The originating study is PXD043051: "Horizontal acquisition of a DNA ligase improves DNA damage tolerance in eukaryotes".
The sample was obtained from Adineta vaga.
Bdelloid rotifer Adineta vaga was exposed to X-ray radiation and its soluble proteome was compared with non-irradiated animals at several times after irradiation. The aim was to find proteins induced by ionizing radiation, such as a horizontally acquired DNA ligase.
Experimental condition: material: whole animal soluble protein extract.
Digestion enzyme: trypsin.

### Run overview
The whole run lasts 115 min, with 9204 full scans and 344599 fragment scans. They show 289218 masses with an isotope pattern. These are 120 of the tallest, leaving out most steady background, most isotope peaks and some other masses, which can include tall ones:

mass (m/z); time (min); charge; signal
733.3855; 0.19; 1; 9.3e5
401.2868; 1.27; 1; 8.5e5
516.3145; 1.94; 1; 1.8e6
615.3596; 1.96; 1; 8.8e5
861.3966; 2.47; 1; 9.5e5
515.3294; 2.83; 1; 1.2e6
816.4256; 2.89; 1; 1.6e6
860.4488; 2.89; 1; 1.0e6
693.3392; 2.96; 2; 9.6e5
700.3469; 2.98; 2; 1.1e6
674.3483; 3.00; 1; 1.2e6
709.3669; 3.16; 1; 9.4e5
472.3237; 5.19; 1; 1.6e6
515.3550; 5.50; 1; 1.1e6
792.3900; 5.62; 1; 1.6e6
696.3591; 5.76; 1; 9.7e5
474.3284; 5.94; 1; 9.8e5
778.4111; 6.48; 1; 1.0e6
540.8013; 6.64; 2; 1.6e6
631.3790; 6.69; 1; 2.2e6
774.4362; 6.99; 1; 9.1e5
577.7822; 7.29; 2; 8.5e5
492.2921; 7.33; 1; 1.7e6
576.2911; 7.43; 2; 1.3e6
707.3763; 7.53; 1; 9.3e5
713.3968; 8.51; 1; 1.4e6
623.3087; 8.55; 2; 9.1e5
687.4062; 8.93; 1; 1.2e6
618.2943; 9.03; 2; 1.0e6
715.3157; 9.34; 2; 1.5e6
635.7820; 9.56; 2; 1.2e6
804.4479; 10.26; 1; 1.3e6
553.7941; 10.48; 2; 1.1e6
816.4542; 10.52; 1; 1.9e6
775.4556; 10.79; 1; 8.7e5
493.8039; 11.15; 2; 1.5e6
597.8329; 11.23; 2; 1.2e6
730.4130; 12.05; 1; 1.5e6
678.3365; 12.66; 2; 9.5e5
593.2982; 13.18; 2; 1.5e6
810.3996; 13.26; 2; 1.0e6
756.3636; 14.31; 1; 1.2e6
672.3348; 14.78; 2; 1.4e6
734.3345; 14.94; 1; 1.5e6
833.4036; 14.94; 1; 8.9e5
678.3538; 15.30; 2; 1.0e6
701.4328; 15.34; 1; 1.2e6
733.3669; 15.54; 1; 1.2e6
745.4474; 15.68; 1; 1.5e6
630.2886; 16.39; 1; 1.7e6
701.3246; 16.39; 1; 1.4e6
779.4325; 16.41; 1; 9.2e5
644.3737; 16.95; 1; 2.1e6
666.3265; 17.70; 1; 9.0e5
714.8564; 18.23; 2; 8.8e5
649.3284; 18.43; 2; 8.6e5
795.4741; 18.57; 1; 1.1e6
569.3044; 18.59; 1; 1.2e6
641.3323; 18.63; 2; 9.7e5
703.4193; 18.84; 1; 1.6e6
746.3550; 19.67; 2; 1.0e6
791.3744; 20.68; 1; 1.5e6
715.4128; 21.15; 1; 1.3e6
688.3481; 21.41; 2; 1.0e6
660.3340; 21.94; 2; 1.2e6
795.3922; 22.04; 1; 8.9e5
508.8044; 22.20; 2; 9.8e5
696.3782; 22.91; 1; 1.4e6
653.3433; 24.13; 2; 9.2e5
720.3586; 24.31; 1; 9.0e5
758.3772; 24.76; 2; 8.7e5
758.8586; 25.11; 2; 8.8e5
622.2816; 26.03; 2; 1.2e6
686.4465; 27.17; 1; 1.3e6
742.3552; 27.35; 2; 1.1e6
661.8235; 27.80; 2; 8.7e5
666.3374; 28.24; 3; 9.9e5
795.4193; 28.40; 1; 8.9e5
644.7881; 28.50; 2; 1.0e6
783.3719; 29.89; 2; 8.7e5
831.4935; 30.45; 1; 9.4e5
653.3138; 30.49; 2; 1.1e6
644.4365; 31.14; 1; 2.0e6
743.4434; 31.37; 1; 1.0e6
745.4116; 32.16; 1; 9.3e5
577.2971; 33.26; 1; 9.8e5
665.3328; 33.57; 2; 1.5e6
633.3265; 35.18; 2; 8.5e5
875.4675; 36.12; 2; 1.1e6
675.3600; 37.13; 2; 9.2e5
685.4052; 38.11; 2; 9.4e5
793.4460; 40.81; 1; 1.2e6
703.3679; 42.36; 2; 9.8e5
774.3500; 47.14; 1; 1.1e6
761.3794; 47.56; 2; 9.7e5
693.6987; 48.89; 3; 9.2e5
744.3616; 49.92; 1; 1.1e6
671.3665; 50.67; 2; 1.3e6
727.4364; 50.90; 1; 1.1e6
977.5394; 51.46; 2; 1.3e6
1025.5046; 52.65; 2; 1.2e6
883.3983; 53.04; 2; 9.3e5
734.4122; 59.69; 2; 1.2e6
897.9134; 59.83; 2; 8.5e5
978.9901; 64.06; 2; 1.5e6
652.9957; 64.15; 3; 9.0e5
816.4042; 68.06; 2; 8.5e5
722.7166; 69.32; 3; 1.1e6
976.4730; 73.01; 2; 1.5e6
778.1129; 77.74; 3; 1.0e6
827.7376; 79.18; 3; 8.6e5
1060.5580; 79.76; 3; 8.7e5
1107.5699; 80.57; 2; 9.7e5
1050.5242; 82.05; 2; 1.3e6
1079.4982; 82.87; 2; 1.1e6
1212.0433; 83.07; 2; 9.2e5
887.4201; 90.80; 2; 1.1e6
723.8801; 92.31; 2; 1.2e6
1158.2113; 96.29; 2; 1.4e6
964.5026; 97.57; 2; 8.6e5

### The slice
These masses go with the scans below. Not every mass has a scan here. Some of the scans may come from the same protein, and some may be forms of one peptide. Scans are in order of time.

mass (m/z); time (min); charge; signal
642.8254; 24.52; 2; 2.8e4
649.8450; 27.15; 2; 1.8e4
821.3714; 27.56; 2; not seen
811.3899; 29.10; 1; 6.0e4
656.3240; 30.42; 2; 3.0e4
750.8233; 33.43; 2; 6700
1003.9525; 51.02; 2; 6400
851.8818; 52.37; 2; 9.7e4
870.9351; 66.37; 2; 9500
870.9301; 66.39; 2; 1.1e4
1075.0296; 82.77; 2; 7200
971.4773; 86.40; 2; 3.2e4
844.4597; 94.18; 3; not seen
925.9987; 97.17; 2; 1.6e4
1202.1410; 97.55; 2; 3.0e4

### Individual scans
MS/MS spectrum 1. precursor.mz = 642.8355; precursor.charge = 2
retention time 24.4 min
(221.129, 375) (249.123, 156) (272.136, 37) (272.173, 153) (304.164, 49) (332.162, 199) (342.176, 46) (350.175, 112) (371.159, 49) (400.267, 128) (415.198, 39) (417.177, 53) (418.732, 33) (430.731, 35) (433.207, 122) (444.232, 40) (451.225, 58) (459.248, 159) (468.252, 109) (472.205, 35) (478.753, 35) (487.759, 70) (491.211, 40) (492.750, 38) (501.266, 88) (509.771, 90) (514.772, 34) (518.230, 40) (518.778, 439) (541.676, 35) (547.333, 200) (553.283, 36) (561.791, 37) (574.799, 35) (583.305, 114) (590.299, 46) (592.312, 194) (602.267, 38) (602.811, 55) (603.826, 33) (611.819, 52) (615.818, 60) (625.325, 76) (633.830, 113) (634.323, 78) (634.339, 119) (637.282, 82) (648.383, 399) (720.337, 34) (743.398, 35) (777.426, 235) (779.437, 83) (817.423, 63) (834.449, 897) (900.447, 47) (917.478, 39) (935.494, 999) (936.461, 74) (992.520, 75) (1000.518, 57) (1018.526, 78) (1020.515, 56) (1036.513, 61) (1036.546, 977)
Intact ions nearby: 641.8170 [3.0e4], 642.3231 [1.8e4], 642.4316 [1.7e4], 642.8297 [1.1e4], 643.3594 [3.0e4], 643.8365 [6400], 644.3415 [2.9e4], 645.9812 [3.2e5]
Candidates, best first:
#1 TFTSAETFKPR, high
Source protein: Lipocalin/cytosolic fatty-acid binding domain-containing protein (BJG266_LOCUS20489, A0A814UFJ0, Adineta steineri)
Assigned peaks: [(272.173, "y2+"), (400.267, "y3+"), (547.333, "y4+"), (648.383, "y5+"), (777.426, "y6+"), (935.494, "y8+"), (468.252, "y8++"), (1036.546, "y9+"), (518.778, "y9++"), (592.312, "y10++"), (249.123, "b2+"), (350.175, "b3+"), (637.282, "b6+"), (917.478, "y8-H2O+"), (459.248, "y8-H2O++"), (1018.526, "y9-H2O+"), (509.771, "y9-H2O++"), (583.305, "y10-H2O++"), (332.162, "b3-H2O+"), (221.129, "a2+"), (633.830, "prec-H2O++"), (634.323, "prec-NH3++")]

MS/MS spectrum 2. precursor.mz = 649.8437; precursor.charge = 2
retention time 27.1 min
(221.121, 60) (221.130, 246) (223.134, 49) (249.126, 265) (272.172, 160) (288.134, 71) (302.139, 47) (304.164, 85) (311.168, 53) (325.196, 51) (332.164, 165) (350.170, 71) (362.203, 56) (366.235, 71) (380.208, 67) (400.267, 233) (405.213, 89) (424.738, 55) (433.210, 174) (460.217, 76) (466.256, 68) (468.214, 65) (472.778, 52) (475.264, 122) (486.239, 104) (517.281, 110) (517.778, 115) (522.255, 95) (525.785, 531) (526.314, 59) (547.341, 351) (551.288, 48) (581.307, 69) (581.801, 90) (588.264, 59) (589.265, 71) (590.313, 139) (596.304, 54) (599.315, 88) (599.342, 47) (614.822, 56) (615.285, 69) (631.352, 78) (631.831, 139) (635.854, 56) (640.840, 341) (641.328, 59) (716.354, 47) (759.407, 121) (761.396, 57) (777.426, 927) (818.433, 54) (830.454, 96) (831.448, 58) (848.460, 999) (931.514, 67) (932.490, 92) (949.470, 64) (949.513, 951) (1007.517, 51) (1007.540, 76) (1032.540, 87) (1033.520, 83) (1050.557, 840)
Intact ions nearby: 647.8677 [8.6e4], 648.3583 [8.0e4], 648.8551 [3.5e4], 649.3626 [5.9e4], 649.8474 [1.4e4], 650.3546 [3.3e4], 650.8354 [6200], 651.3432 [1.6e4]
Candidates, best first: no reliable match

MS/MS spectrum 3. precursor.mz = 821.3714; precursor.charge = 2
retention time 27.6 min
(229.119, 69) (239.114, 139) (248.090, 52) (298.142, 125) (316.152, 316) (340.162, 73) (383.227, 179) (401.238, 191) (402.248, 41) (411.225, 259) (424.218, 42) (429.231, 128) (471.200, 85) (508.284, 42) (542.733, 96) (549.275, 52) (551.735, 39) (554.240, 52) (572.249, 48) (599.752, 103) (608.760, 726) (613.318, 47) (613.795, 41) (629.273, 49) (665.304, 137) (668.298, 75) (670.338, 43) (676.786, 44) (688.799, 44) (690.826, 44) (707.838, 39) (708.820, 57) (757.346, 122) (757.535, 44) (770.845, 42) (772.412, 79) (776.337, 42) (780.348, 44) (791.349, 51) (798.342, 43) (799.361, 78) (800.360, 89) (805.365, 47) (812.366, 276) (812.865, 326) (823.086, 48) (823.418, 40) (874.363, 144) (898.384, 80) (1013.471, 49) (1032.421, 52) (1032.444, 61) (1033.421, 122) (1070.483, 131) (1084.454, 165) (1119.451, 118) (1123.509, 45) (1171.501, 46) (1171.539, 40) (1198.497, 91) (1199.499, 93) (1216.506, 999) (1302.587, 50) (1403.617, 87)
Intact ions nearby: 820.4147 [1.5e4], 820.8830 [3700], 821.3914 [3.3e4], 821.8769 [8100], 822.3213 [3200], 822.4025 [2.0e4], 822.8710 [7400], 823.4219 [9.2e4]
Candidates, best first:
#1 THTMTGFTESYPNR, high
Source protein: a variant or close relative of Kinesin-like protein (EDS130_LOCUS8042, A0A816CKG9, Adineta ricciae)
Assigned peaks: [(549.275, "y4+"), (1013.471, "y8+"), (1070.483, "y9+"), (1171.539, "y10+"), (1302.587, "y11+"), (1403.617, "y12+"), (770.845, "y13++"), (239.114, "b2+"), (340.162, "b3+"), (471.200, "b4+"), (572.249, "b5+"), (629.273, "b6+"), (776.337, "b7+"), (554.240, "b5-H2O+"), (668.298, "b12-H2O++"), (812.366, "prec-H2O++"), (812.865, "prec-NH3++")]

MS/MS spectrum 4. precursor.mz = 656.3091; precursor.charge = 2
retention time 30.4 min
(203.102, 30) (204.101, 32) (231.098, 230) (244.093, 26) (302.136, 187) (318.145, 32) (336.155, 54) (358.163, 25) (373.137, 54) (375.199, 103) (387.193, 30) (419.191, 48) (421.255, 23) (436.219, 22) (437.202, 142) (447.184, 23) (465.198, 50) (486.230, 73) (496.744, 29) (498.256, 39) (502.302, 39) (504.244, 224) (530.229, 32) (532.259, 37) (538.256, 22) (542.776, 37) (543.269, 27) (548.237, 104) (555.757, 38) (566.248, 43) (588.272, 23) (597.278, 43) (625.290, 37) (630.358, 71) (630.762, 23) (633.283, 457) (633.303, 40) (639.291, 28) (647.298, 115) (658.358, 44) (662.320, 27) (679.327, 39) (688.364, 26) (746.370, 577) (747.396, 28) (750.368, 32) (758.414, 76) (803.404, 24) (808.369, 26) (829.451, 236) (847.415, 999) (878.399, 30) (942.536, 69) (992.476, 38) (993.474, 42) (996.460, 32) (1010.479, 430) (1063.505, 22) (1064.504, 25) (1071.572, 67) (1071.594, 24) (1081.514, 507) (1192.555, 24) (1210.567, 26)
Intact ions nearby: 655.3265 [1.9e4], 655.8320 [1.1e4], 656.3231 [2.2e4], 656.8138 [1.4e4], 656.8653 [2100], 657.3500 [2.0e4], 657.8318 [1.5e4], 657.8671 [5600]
Candidates, best first:
#1 TEAYTLEEAER, high
Source protein: Ig-like domain-containing protein (JYZ213_LOCUS17509, A0A814IZV6, Adineta steineri)
Assigned peaks: [(375.199, "y3+"), (504.244, "y4+"), (633.283, "y5+"), (746.370, "y6+"), (847.415, "y7+"), (1010.479, "y8+"), (1081.514, "y9+"), (1210.567, "y10+"), (231.098, "b2+"), (302.136, "b3+"), (465.198, "b4+"), (566.248, "b5+"), (679.327, "b6+"), (808.369, "b7+"), (486.230, "y4-H2O+"), (992.476, "y8-H2O+"), (496.744, "y8-H2O++"), (1063.505, "y9-H2O+"), (1064.504, "y9-NH3+"), (532.259, "y9-H2O++"), (1192.555, "y10-H2O+"), (597.278, "y10-NH3++"), (447.184, "b4-H2O+"), (548.237, "b5-H2O+"), (203.102, "a2+"), (437.202, "a4+"), (647.298, "prec-H2O++"), (318.145, "internal AYT-H2O"), (336.155, "internal AYT"), (993.474, "y8-H2O+ 13C")]

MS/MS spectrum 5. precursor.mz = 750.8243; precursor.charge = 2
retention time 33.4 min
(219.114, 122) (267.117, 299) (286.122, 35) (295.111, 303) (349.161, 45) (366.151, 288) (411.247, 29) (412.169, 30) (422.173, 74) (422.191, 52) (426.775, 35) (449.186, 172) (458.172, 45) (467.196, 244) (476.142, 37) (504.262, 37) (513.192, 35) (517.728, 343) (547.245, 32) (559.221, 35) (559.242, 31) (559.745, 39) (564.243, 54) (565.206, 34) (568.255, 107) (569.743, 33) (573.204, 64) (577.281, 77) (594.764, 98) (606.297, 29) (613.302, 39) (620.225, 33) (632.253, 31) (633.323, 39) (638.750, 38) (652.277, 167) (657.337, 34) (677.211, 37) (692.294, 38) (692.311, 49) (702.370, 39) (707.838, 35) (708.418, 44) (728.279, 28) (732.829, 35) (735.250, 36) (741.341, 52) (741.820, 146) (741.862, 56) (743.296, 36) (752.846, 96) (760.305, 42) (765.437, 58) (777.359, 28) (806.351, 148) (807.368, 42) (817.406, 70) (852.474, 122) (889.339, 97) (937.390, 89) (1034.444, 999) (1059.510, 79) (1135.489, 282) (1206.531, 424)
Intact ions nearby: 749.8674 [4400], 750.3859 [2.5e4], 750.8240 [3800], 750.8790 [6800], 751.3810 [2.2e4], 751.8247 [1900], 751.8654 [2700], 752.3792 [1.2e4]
Candidates, best first:
#1 YMATPMSDDNVEK, fairly high
Source protein: Uncharacterized protein (XAT740_LOCUS63341, A0A816HS14, Adineta ricciae)
Assigned peaks: [(806.351, "y7+"), (937.390, "y8+"), (1034.444, "y9+"), (517.728, "y9++"), (1135.489, "y10+"), (568.255, "y10++"), (1206.531, "y11+"), (295.111, "b2+"), (366.151, "b3+"), (467.196, "b4+"), (564.243, "b5+"), (559.242, "y10-H2O++"), (559.745, "y10-NH3++"), (594.764, "y11-H2O++"), (449.186, "b4-H2O+"), (267.117, "a2+"), (741.820, "prec-H2O++")]

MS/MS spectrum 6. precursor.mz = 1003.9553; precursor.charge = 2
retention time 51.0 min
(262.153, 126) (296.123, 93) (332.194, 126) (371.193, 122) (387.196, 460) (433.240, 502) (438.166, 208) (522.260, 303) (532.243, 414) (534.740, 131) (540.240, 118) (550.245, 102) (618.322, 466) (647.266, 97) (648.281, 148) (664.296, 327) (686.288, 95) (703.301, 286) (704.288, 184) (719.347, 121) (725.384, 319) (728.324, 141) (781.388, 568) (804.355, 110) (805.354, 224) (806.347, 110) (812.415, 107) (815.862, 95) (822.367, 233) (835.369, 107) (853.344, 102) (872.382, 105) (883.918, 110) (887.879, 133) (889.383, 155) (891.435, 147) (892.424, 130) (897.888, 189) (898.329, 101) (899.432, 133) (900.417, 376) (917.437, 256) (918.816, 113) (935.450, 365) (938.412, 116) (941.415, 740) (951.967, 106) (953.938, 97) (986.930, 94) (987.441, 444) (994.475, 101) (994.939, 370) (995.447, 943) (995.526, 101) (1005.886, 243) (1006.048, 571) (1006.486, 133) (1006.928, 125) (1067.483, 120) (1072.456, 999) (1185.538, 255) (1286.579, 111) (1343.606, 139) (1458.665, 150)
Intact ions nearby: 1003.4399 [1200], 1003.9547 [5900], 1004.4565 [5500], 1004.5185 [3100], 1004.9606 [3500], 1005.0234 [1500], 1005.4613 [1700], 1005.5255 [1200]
Candidates, best first:
#1 TLDGYNGTIMC(+57.02)YGQTGAGK, high
Source protein: Kinesin-like protein (EDS130_LOCUS8042, A0A816CKG9, Adineta ricciae)
Assigned peaks: [(332.194, "y4+"), (433.240, "y5+"), (618.322, "y7+"), (781.388, "y8+"), (941.415, "y9+"), (1072.456, "y10+"), (1185.538, "y11+"), (1286.579, "y12+"), (1343.606, "y13+"), (550.245, "b5+"), (664.296, "b6+"), (822.367, "b8+"), (935.450, "b9+"), (887.879, "y17-H2O++"), (532.243, "b5-H2O+"), (647.266, "b6-NH3+"), (703.301, "b7-H2O+"), (704.288, "b7-NH3+"), (804.355, "b8-H2O+"), (917.437, "b9-H2O+"), (522.260, "a5+"), (994.939, "prec-H2O++"), (995.447, "prec-NH3++")]

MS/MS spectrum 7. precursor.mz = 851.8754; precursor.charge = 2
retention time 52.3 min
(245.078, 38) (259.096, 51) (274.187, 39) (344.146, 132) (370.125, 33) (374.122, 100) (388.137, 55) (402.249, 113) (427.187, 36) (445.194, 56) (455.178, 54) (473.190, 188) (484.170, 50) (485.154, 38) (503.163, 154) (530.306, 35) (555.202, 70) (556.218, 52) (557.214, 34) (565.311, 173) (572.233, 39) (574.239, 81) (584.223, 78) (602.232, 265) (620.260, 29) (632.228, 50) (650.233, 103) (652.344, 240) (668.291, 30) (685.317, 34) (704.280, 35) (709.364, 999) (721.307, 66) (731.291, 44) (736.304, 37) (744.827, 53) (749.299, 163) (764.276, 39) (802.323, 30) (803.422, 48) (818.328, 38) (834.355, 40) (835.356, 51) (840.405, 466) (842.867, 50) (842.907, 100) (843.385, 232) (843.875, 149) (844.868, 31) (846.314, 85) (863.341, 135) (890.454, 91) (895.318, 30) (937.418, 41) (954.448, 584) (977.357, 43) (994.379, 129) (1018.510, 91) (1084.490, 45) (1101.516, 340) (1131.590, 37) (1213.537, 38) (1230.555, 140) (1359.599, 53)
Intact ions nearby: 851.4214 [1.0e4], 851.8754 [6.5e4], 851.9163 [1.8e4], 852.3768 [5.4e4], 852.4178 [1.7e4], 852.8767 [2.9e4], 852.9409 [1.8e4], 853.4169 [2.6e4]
Candidates, best first:
#1 VDEEEFNMGSYQVR, high
Source protein: Uncharacterized protein (EDS130_LOCUS15227, A0A814HBC1, Adineta ricciae)
Assigned peaks: [(274.187, "y2+"), (402.249, "y3+"), (565.311, "y4+"), (652.344, "y5+"), (709.364, "y6+"), (840.405, "y7+"), (954.448, "y8+"), (1101.516, "y9+"), (1230.555, "y10+"), (1359.599, "y11+"), (744.827, "y12++"), (344.146, "b3+"), (473.190, "b4+"), (602.232, "b5+"), (749.299, "b6+"), (863.341, "b7+"), (994.379, "b8+"), (937.418, "y8-NH3+"), (1084.490, "y9-NH3+"), (1213.537, "y10-NH3+"), (455.178, "b4-H2O+"), (584.223, "b5-H2O+"), (731.291, "b6-H2O+"), (846.314, "b7-NH3+"), (977.357, "b8-NH3+"), (445.194, "a4+"), (574.239, "a5+"), (721.307, "a6+"), (842.867, "prec-H2O++"), (245.078, "internal DE"), (370.125, "internal EEE-H2O"), (374.122, "internal DEE"), (388.137, "internal EEE"), (503.163, "internal DEEE")]

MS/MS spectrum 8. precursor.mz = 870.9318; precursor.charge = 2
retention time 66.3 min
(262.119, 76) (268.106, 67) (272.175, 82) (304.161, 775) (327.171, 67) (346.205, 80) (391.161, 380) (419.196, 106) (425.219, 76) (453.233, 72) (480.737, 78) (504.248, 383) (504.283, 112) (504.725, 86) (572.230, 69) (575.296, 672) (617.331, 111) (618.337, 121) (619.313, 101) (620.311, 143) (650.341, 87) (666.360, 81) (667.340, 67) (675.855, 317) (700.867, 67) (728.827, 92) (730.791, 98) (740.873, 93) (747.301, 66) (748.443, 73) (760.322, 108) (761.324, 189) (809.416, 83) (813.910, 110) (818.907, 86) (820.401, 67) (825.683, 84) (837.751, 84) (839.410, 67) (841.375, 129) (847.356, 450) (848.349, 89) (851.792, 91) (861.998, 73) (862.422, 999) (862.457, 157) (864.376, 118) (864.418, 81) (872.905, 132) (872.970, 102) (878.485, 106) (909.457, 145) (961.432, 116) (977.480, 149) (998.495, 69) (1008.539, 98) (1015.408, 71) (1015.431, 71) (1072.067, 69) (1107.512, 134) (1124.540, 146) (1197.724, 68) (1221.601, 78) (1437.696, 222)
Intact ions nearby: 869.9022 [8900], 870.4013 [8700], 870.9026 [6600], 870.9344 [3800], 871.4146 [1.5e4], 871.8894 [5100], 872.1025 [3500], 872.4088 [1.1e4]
Candidates, best first:
#1 NFEIIFISSDRDER, high
Source protein: Thioredoxin domain-containing protein (EDS130_LOCUS40468, A0A815QPE2, Adineta ricciae)
Assigned peaks: [(304.161, "y2+"), (419.196, "y3+"), (575.296, "y4+"), (864.376, "y7+"), (977.480, "y8+"), (1124.540, "y9+"), (619.313, "y10++"), (675.855, "y11++"), (813.910, "y13++"), (262.119, "b2+"), (391.161, "b3+"), (504.248, "b4+"), (617.331, "b5+"), (1437.696, "b12+"), (760.322, "y6-NH3+"), (847.356, "y7-NH3+"), (1107.512, "y9-NH3+"), (667.340, "y11-NH3++"), (862.422, "prec-NH3++")]

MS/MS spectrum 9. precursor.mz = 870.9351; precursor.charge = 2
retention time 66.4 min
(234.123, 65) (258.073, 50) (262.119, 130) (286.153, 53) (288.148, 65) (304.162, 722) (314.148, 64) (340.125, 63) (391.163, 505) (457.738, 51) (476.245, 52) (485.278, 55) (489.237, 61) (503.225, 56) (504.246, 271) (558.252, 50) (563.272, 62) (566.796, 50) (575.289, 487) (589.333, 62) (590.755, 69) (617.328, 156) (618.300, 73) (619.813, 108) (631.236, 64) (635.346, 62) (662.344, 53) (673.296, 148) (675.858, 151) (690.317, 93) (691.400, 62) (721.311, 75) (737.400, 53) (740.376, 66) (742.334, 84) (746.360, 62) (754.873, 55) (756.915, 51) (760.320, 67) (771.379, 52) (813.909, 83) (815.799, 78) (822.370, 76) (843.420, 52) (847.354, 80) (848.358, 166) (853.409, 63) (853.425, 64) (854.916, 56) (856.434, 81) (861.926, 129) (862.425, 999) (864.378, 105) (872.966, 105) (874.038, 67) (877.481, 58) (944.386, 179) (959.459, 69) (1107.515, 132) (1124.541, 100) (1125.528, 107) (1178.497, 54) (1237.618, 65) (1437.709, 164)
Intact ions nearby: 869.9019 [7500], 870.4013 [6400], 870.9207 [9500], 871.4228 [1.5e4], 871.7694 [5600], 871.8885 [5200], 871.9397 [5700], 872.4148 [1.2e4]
The same precursor as scan 8 and at about the same time. The peaks in common include that scan's b5+, b12+, y2+, y4+, y7+, y9+, y11++ and y13++.
Candidates, best first:
#1 NFEIIFISSDRDER, high
Source protein: Thioredoxin domain-containing protein (EDS130_LOCUS40468, A0A815QPE2, Adineta ricciae)
Assigned peaks: [(304.162, "y2+"), (575.289, "y4+"), (690.317, "y5+"), (864.378, "y7+"), (489.237, "y8++"), (1124.541, "y9+"), (1237.618, "y10+"), (675.858, "y11++"), (740.376, "y12++"), (813.909, "y13++"), (262.119, "b2+"), (391.163, "b3+"), (504.246, "b4+"), (617.328, "b5+"), (877.481, "b7+"), (1437.709, "b12+"), (286.153, "y2-H2O+"), (673.296, "y5-NH3+"), (760.320, "y6-NH3+"), (847.354, "y7-NH3+"), (959.459, "y8-H2O+"), (1107.515, "y9-NH3+"), (234.123, "a2+"), (589.333, "a5+"), (861.926, "prec-H2O++"), (862.425, "prec-NH3++")]

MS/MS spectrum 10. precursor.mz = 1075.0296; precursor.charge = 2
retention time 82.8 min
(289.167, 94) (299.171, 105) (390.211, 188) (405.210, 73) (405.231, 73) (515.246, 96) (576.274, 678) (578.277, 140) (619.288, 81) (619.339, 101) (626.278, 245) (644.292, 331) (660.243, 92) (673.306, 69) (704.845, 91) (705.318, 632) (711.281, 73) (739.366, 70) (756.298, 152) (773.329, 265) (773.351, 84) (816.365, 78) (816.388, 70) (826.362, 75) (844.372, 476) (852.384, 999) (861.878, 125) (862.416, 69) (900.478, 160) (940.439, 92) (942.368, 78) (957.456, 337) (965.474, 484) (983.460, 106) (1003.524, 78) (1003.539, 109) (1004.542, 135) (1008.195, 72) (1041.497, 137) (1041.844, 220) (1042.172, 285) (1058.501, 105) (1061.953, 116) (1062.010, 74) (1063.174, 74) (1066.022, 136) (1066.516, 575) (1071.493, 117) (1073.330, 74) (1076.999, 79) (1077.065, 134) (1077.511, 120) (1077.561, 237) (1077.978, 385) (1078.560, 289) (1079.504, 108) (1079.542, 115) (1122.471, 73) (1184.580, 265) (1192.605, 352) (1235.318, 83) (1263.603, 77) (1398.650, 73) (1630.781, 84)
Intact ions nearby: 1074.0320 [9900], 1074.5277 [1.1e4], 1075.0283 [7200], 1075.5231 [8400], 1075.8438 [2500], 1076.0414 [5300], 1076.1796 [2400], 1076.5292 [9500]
Candidates, best first:
#1 LANSEEEALNLLFEGETNR, high
Source protein: Kinesin-like protein (EDS130_LOCUS8042, A0A816CKG9, Adineta ricciae)
Assigned peaks: [(289.167, "y2+"), (390.211, "y3+"), (576.274, "y5+"), (705.318, "y6+"), (852.384, "y7+"), (965.474, "y8+"), (1078.560, "y9+"), (1192.605, "y10+"), (299.171, "b3+"), (515.246, "b5+"), (644.292, "b6+"), (773.329, "b7+"), (844.372, "b8+"), (957.456, "b9+"), (1071.493, "b10+"), (1184.580, "b11+"), (1630.781, "b15+"), (626.278, "b6-H2O+"), (756.298, "b7-NH3+"), (826.362, "b8-H2O+"), (940.439, "b9-NH3+"), (1066.022, "prec-H2O++"), (1066.516, "prec-NH3++")]

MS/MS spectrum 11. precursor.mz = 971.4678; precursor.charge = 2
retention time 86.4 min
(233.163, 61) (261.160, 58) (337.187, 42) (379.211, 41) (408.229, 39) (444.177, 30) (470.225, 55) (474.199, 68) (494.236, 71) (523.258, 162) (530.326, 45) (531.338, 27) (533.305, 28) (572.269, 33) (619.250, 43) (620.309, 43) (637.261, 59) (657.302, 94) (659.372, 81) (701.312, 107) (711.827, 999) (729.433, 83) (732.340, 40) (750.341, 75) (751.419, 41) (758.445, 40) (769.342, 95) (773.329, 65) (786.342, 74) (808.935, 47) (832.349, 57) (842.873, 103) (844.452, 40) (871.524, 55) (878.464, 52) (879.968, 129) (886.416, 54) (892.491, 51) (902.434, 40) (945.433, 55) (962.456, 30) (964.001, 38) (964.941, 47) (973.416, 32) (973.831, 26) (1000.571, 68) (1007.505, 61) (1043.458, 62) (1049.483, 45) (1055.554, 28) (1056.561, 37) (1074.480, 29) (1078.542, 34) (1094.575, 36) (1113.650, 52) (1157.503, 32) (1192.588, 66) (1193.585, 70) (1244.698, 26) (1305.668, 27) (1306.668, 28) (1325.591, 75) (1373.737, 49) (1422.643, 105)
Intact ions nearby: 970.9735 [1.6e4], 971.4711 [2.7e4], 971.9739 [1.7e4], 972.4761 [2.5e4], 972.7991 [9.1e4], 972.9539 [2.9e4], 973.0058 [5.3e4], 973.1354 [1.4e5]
Candidates, best first:
#1 GTWEYINAENFSELLK(+27.99), very low
#2 GTWEYINAENFS(+27.99)ELLK, very low
The site of the modification is ambiguous.
Source protein: Lipocalin/cytosolic fatty-acid binding domain-containing protein (BJG266_LOCUS20489, A0A814UFJ0, Adineta steineri), if the peptide is right
Assigned peaks for the leading candidate: [(530.326, "y4+"), (878.464, "y7+"), (1007.505, "y8+"), (1078.542, "y9+"), (1192.588, "y10+"), (1305.668, "y11+"), (474.199, "b4+"), (637.261, "b5+"), (750.341, "b6+"), (1325.591, "b11+"), (619.250, "b5-H2O+"), (732.340, "b6-H2O+"), (962.456, "prec-H2O++"), (1193.585, "y10+ 13C"), (1306.668, "y11+ 13C")]

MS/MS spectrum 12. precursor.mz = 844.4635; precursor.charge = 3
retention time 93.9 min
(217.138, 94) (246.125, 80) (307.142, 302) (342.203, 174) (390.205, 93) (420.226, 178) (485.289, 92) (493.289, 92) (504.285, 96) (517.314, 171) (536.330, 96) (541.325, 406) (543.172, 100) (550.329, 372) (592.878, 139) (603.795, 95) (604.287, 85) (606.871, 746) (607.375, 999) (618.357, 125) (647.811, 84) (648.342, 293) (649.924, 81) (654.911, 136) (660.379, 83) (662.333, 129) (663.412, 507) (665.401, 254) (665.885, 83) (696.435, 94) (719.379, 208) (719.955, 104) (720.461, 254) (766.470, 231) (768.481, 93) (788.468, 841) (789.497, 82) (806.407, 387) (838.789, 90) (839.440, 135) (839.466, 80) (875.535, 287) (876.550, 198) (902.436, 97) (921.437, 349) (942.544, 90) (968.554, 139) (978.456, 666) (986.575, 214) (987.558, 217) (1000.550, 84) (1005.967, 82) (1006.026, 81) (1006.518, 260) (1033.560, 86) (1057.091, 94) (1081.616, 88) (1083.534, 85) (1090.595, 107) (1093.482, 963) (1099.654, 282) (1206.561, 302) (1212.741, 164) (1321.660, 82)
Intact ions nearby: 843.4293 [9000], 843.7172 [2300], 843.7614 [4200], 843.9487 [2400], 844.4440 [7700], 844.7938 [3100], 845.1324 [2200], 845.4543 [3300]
Candidates, best first: no reliable match

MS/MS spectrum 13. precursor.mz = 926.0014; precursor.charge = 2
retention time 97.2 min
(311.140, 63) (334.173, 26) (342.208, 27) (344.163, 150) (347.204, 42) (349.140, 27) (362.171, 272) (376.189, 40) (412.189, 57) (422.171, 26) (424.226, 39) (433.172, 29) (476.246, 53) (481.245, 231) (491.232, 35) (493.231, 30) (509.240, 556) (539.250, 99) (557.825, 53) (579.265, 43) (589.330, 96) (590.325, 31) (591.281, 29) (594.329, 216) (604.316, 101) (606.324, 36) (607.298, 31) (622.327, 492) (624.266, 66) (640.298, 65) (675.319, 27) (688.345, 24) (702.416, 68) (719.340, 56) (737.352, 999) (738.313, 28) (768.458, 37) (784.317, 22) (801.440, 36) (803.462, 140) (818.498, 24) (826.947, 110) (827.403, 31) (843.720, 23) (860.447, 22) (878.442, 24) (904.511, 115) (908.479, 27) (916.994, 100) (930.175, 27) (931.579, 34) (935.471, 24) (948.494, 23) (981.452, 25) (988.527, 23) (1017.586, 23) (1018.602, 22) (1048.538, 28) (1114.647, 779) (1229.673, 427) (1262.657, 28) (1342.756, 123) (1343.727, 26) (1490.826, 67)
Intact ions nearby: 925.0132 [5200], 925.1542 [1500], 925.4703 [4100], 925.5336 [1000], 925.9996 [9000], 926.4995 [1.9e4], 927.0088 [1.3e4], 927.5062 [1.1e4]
Candidates, best first: no peptide assigned

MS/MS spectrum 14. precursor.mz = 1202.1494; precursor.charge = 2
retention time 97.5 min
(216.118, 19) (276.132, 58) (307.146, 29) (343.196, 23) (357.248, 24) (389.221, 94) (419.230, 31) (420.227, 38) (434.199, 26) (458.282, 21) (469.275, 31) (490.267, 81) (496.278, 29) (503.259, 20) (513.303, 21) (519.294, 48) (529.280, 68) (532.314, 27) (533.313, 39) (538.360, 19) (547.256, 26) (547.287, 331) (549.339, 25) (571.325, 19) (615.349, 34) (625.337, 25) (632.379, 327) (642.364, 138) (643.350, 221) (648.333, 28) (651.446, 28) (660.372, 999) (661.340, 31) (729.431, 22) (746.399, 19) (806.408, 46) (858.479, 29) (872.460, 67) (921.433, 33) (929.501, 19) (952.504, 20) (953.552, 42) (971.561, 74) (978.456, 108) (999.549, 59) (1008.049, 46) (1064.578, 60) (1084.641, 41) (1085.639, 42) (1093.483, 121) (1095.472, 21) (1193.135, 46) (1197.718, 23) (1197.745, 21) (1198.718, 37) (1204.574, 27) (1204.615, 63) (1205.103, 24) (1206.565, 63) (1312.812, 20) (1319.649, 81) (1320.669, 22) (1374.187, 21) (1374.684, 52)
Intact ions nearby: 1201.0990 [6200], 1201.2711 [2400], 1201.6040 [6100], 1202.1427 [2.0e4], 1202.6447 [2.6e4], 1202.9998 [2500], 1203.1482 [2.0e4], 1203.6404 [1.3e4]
Candidates, best first: no peptide assigned

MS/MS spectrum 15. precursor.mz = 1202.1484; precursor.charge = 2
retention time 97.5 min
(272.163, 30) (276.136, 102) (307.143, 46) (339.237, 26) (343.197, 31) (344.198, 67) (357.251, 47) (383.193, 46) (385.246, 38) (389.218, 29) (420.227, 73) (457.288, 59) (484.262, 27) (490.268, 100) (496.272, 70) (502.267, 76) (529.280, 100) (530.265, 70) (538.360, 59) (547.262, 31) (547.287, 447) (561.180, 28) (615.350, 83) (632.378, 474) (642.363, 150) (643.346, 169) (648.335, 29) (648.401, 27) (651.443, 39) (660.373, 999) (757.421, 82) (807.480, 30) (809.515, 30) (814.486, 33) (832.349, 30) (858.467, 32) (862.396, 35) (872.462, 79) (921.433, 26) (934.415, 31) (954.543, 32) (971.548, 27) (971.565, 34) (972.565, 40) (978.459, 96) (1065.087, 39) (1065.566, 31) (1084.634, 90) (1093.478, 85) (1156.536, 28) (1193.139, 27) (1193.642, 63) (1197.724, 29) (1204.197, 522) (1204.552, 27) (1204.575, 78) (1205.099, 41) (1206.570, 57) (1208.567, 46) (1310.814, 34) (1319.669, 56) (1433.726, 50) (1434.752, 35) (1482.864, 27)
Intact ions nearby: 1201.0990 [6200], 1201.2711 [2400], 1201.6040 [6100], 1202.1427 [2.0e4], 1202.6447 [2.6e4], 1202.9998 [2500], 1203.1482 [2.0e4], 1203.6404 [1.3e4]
Candidates, best first: no reliable match

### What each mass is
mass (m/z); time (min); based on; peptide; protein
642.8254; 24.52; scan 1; TFTSAETFKPR; Lipocalin/cytosolic fatty-acid binding domain-containing protein (A0A814UFJ0)
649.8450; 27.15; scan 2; unknown; -
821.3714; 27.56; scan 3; THTMTGFTESYPNR; a variant or close relative of Kinesin-like protein (A0A816CKG9)
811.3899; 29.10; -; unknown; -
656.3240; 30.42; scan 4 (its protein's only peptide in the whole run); TEAYTLEEAER; Ig-like domain-containing protein (A0A814IZV6) (rests on one peptide)
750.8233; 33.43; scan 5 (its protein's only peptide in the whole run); YMATPMSDDNVEK; Uncharacterized protein (A0A816HS14) (rests on one peptide)
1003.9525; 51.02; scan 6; TLDGYNGTIMC(+57.02)YGQTGAGK; Kinesin-like protein (A0A816CKG9)
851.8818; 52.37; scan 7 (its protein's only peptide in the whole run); VDEEEFNMGSYQVR; Uncharacterized protein (A0A814HBC1) (rests on one peptide)
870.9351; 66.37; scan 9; NFEIIFISSDRDER; Thioredoxin domain-containing protein (A0A815QPE2)
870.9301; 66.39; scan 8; NFEIIFISSDRDER; Thioredoxin domain-containing protein (A0A815QPE2)
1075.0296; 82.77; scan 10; LANSEEEALNLLFEGETNR; Kinesin-like protein (A0A816CKG9)
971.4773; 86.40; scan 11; GTWEYINAENFSELLK(+27.99) (only a guess); Lipocalin/cytosolic fatty-acid binding domain-containing protein (A0A814UFJ0), if the peptide is right
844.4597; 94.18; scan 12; unknown; -
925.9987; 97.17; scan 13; unknown; -
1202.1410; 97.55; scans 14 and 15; unknown; -

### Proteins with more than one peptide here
- Scans 3, 6 and 10: 3 peptides of Kinesin-like protein (EDS130_LOCUS8042, A0A816CKG9, Adineta ricciae) or of its close relatives.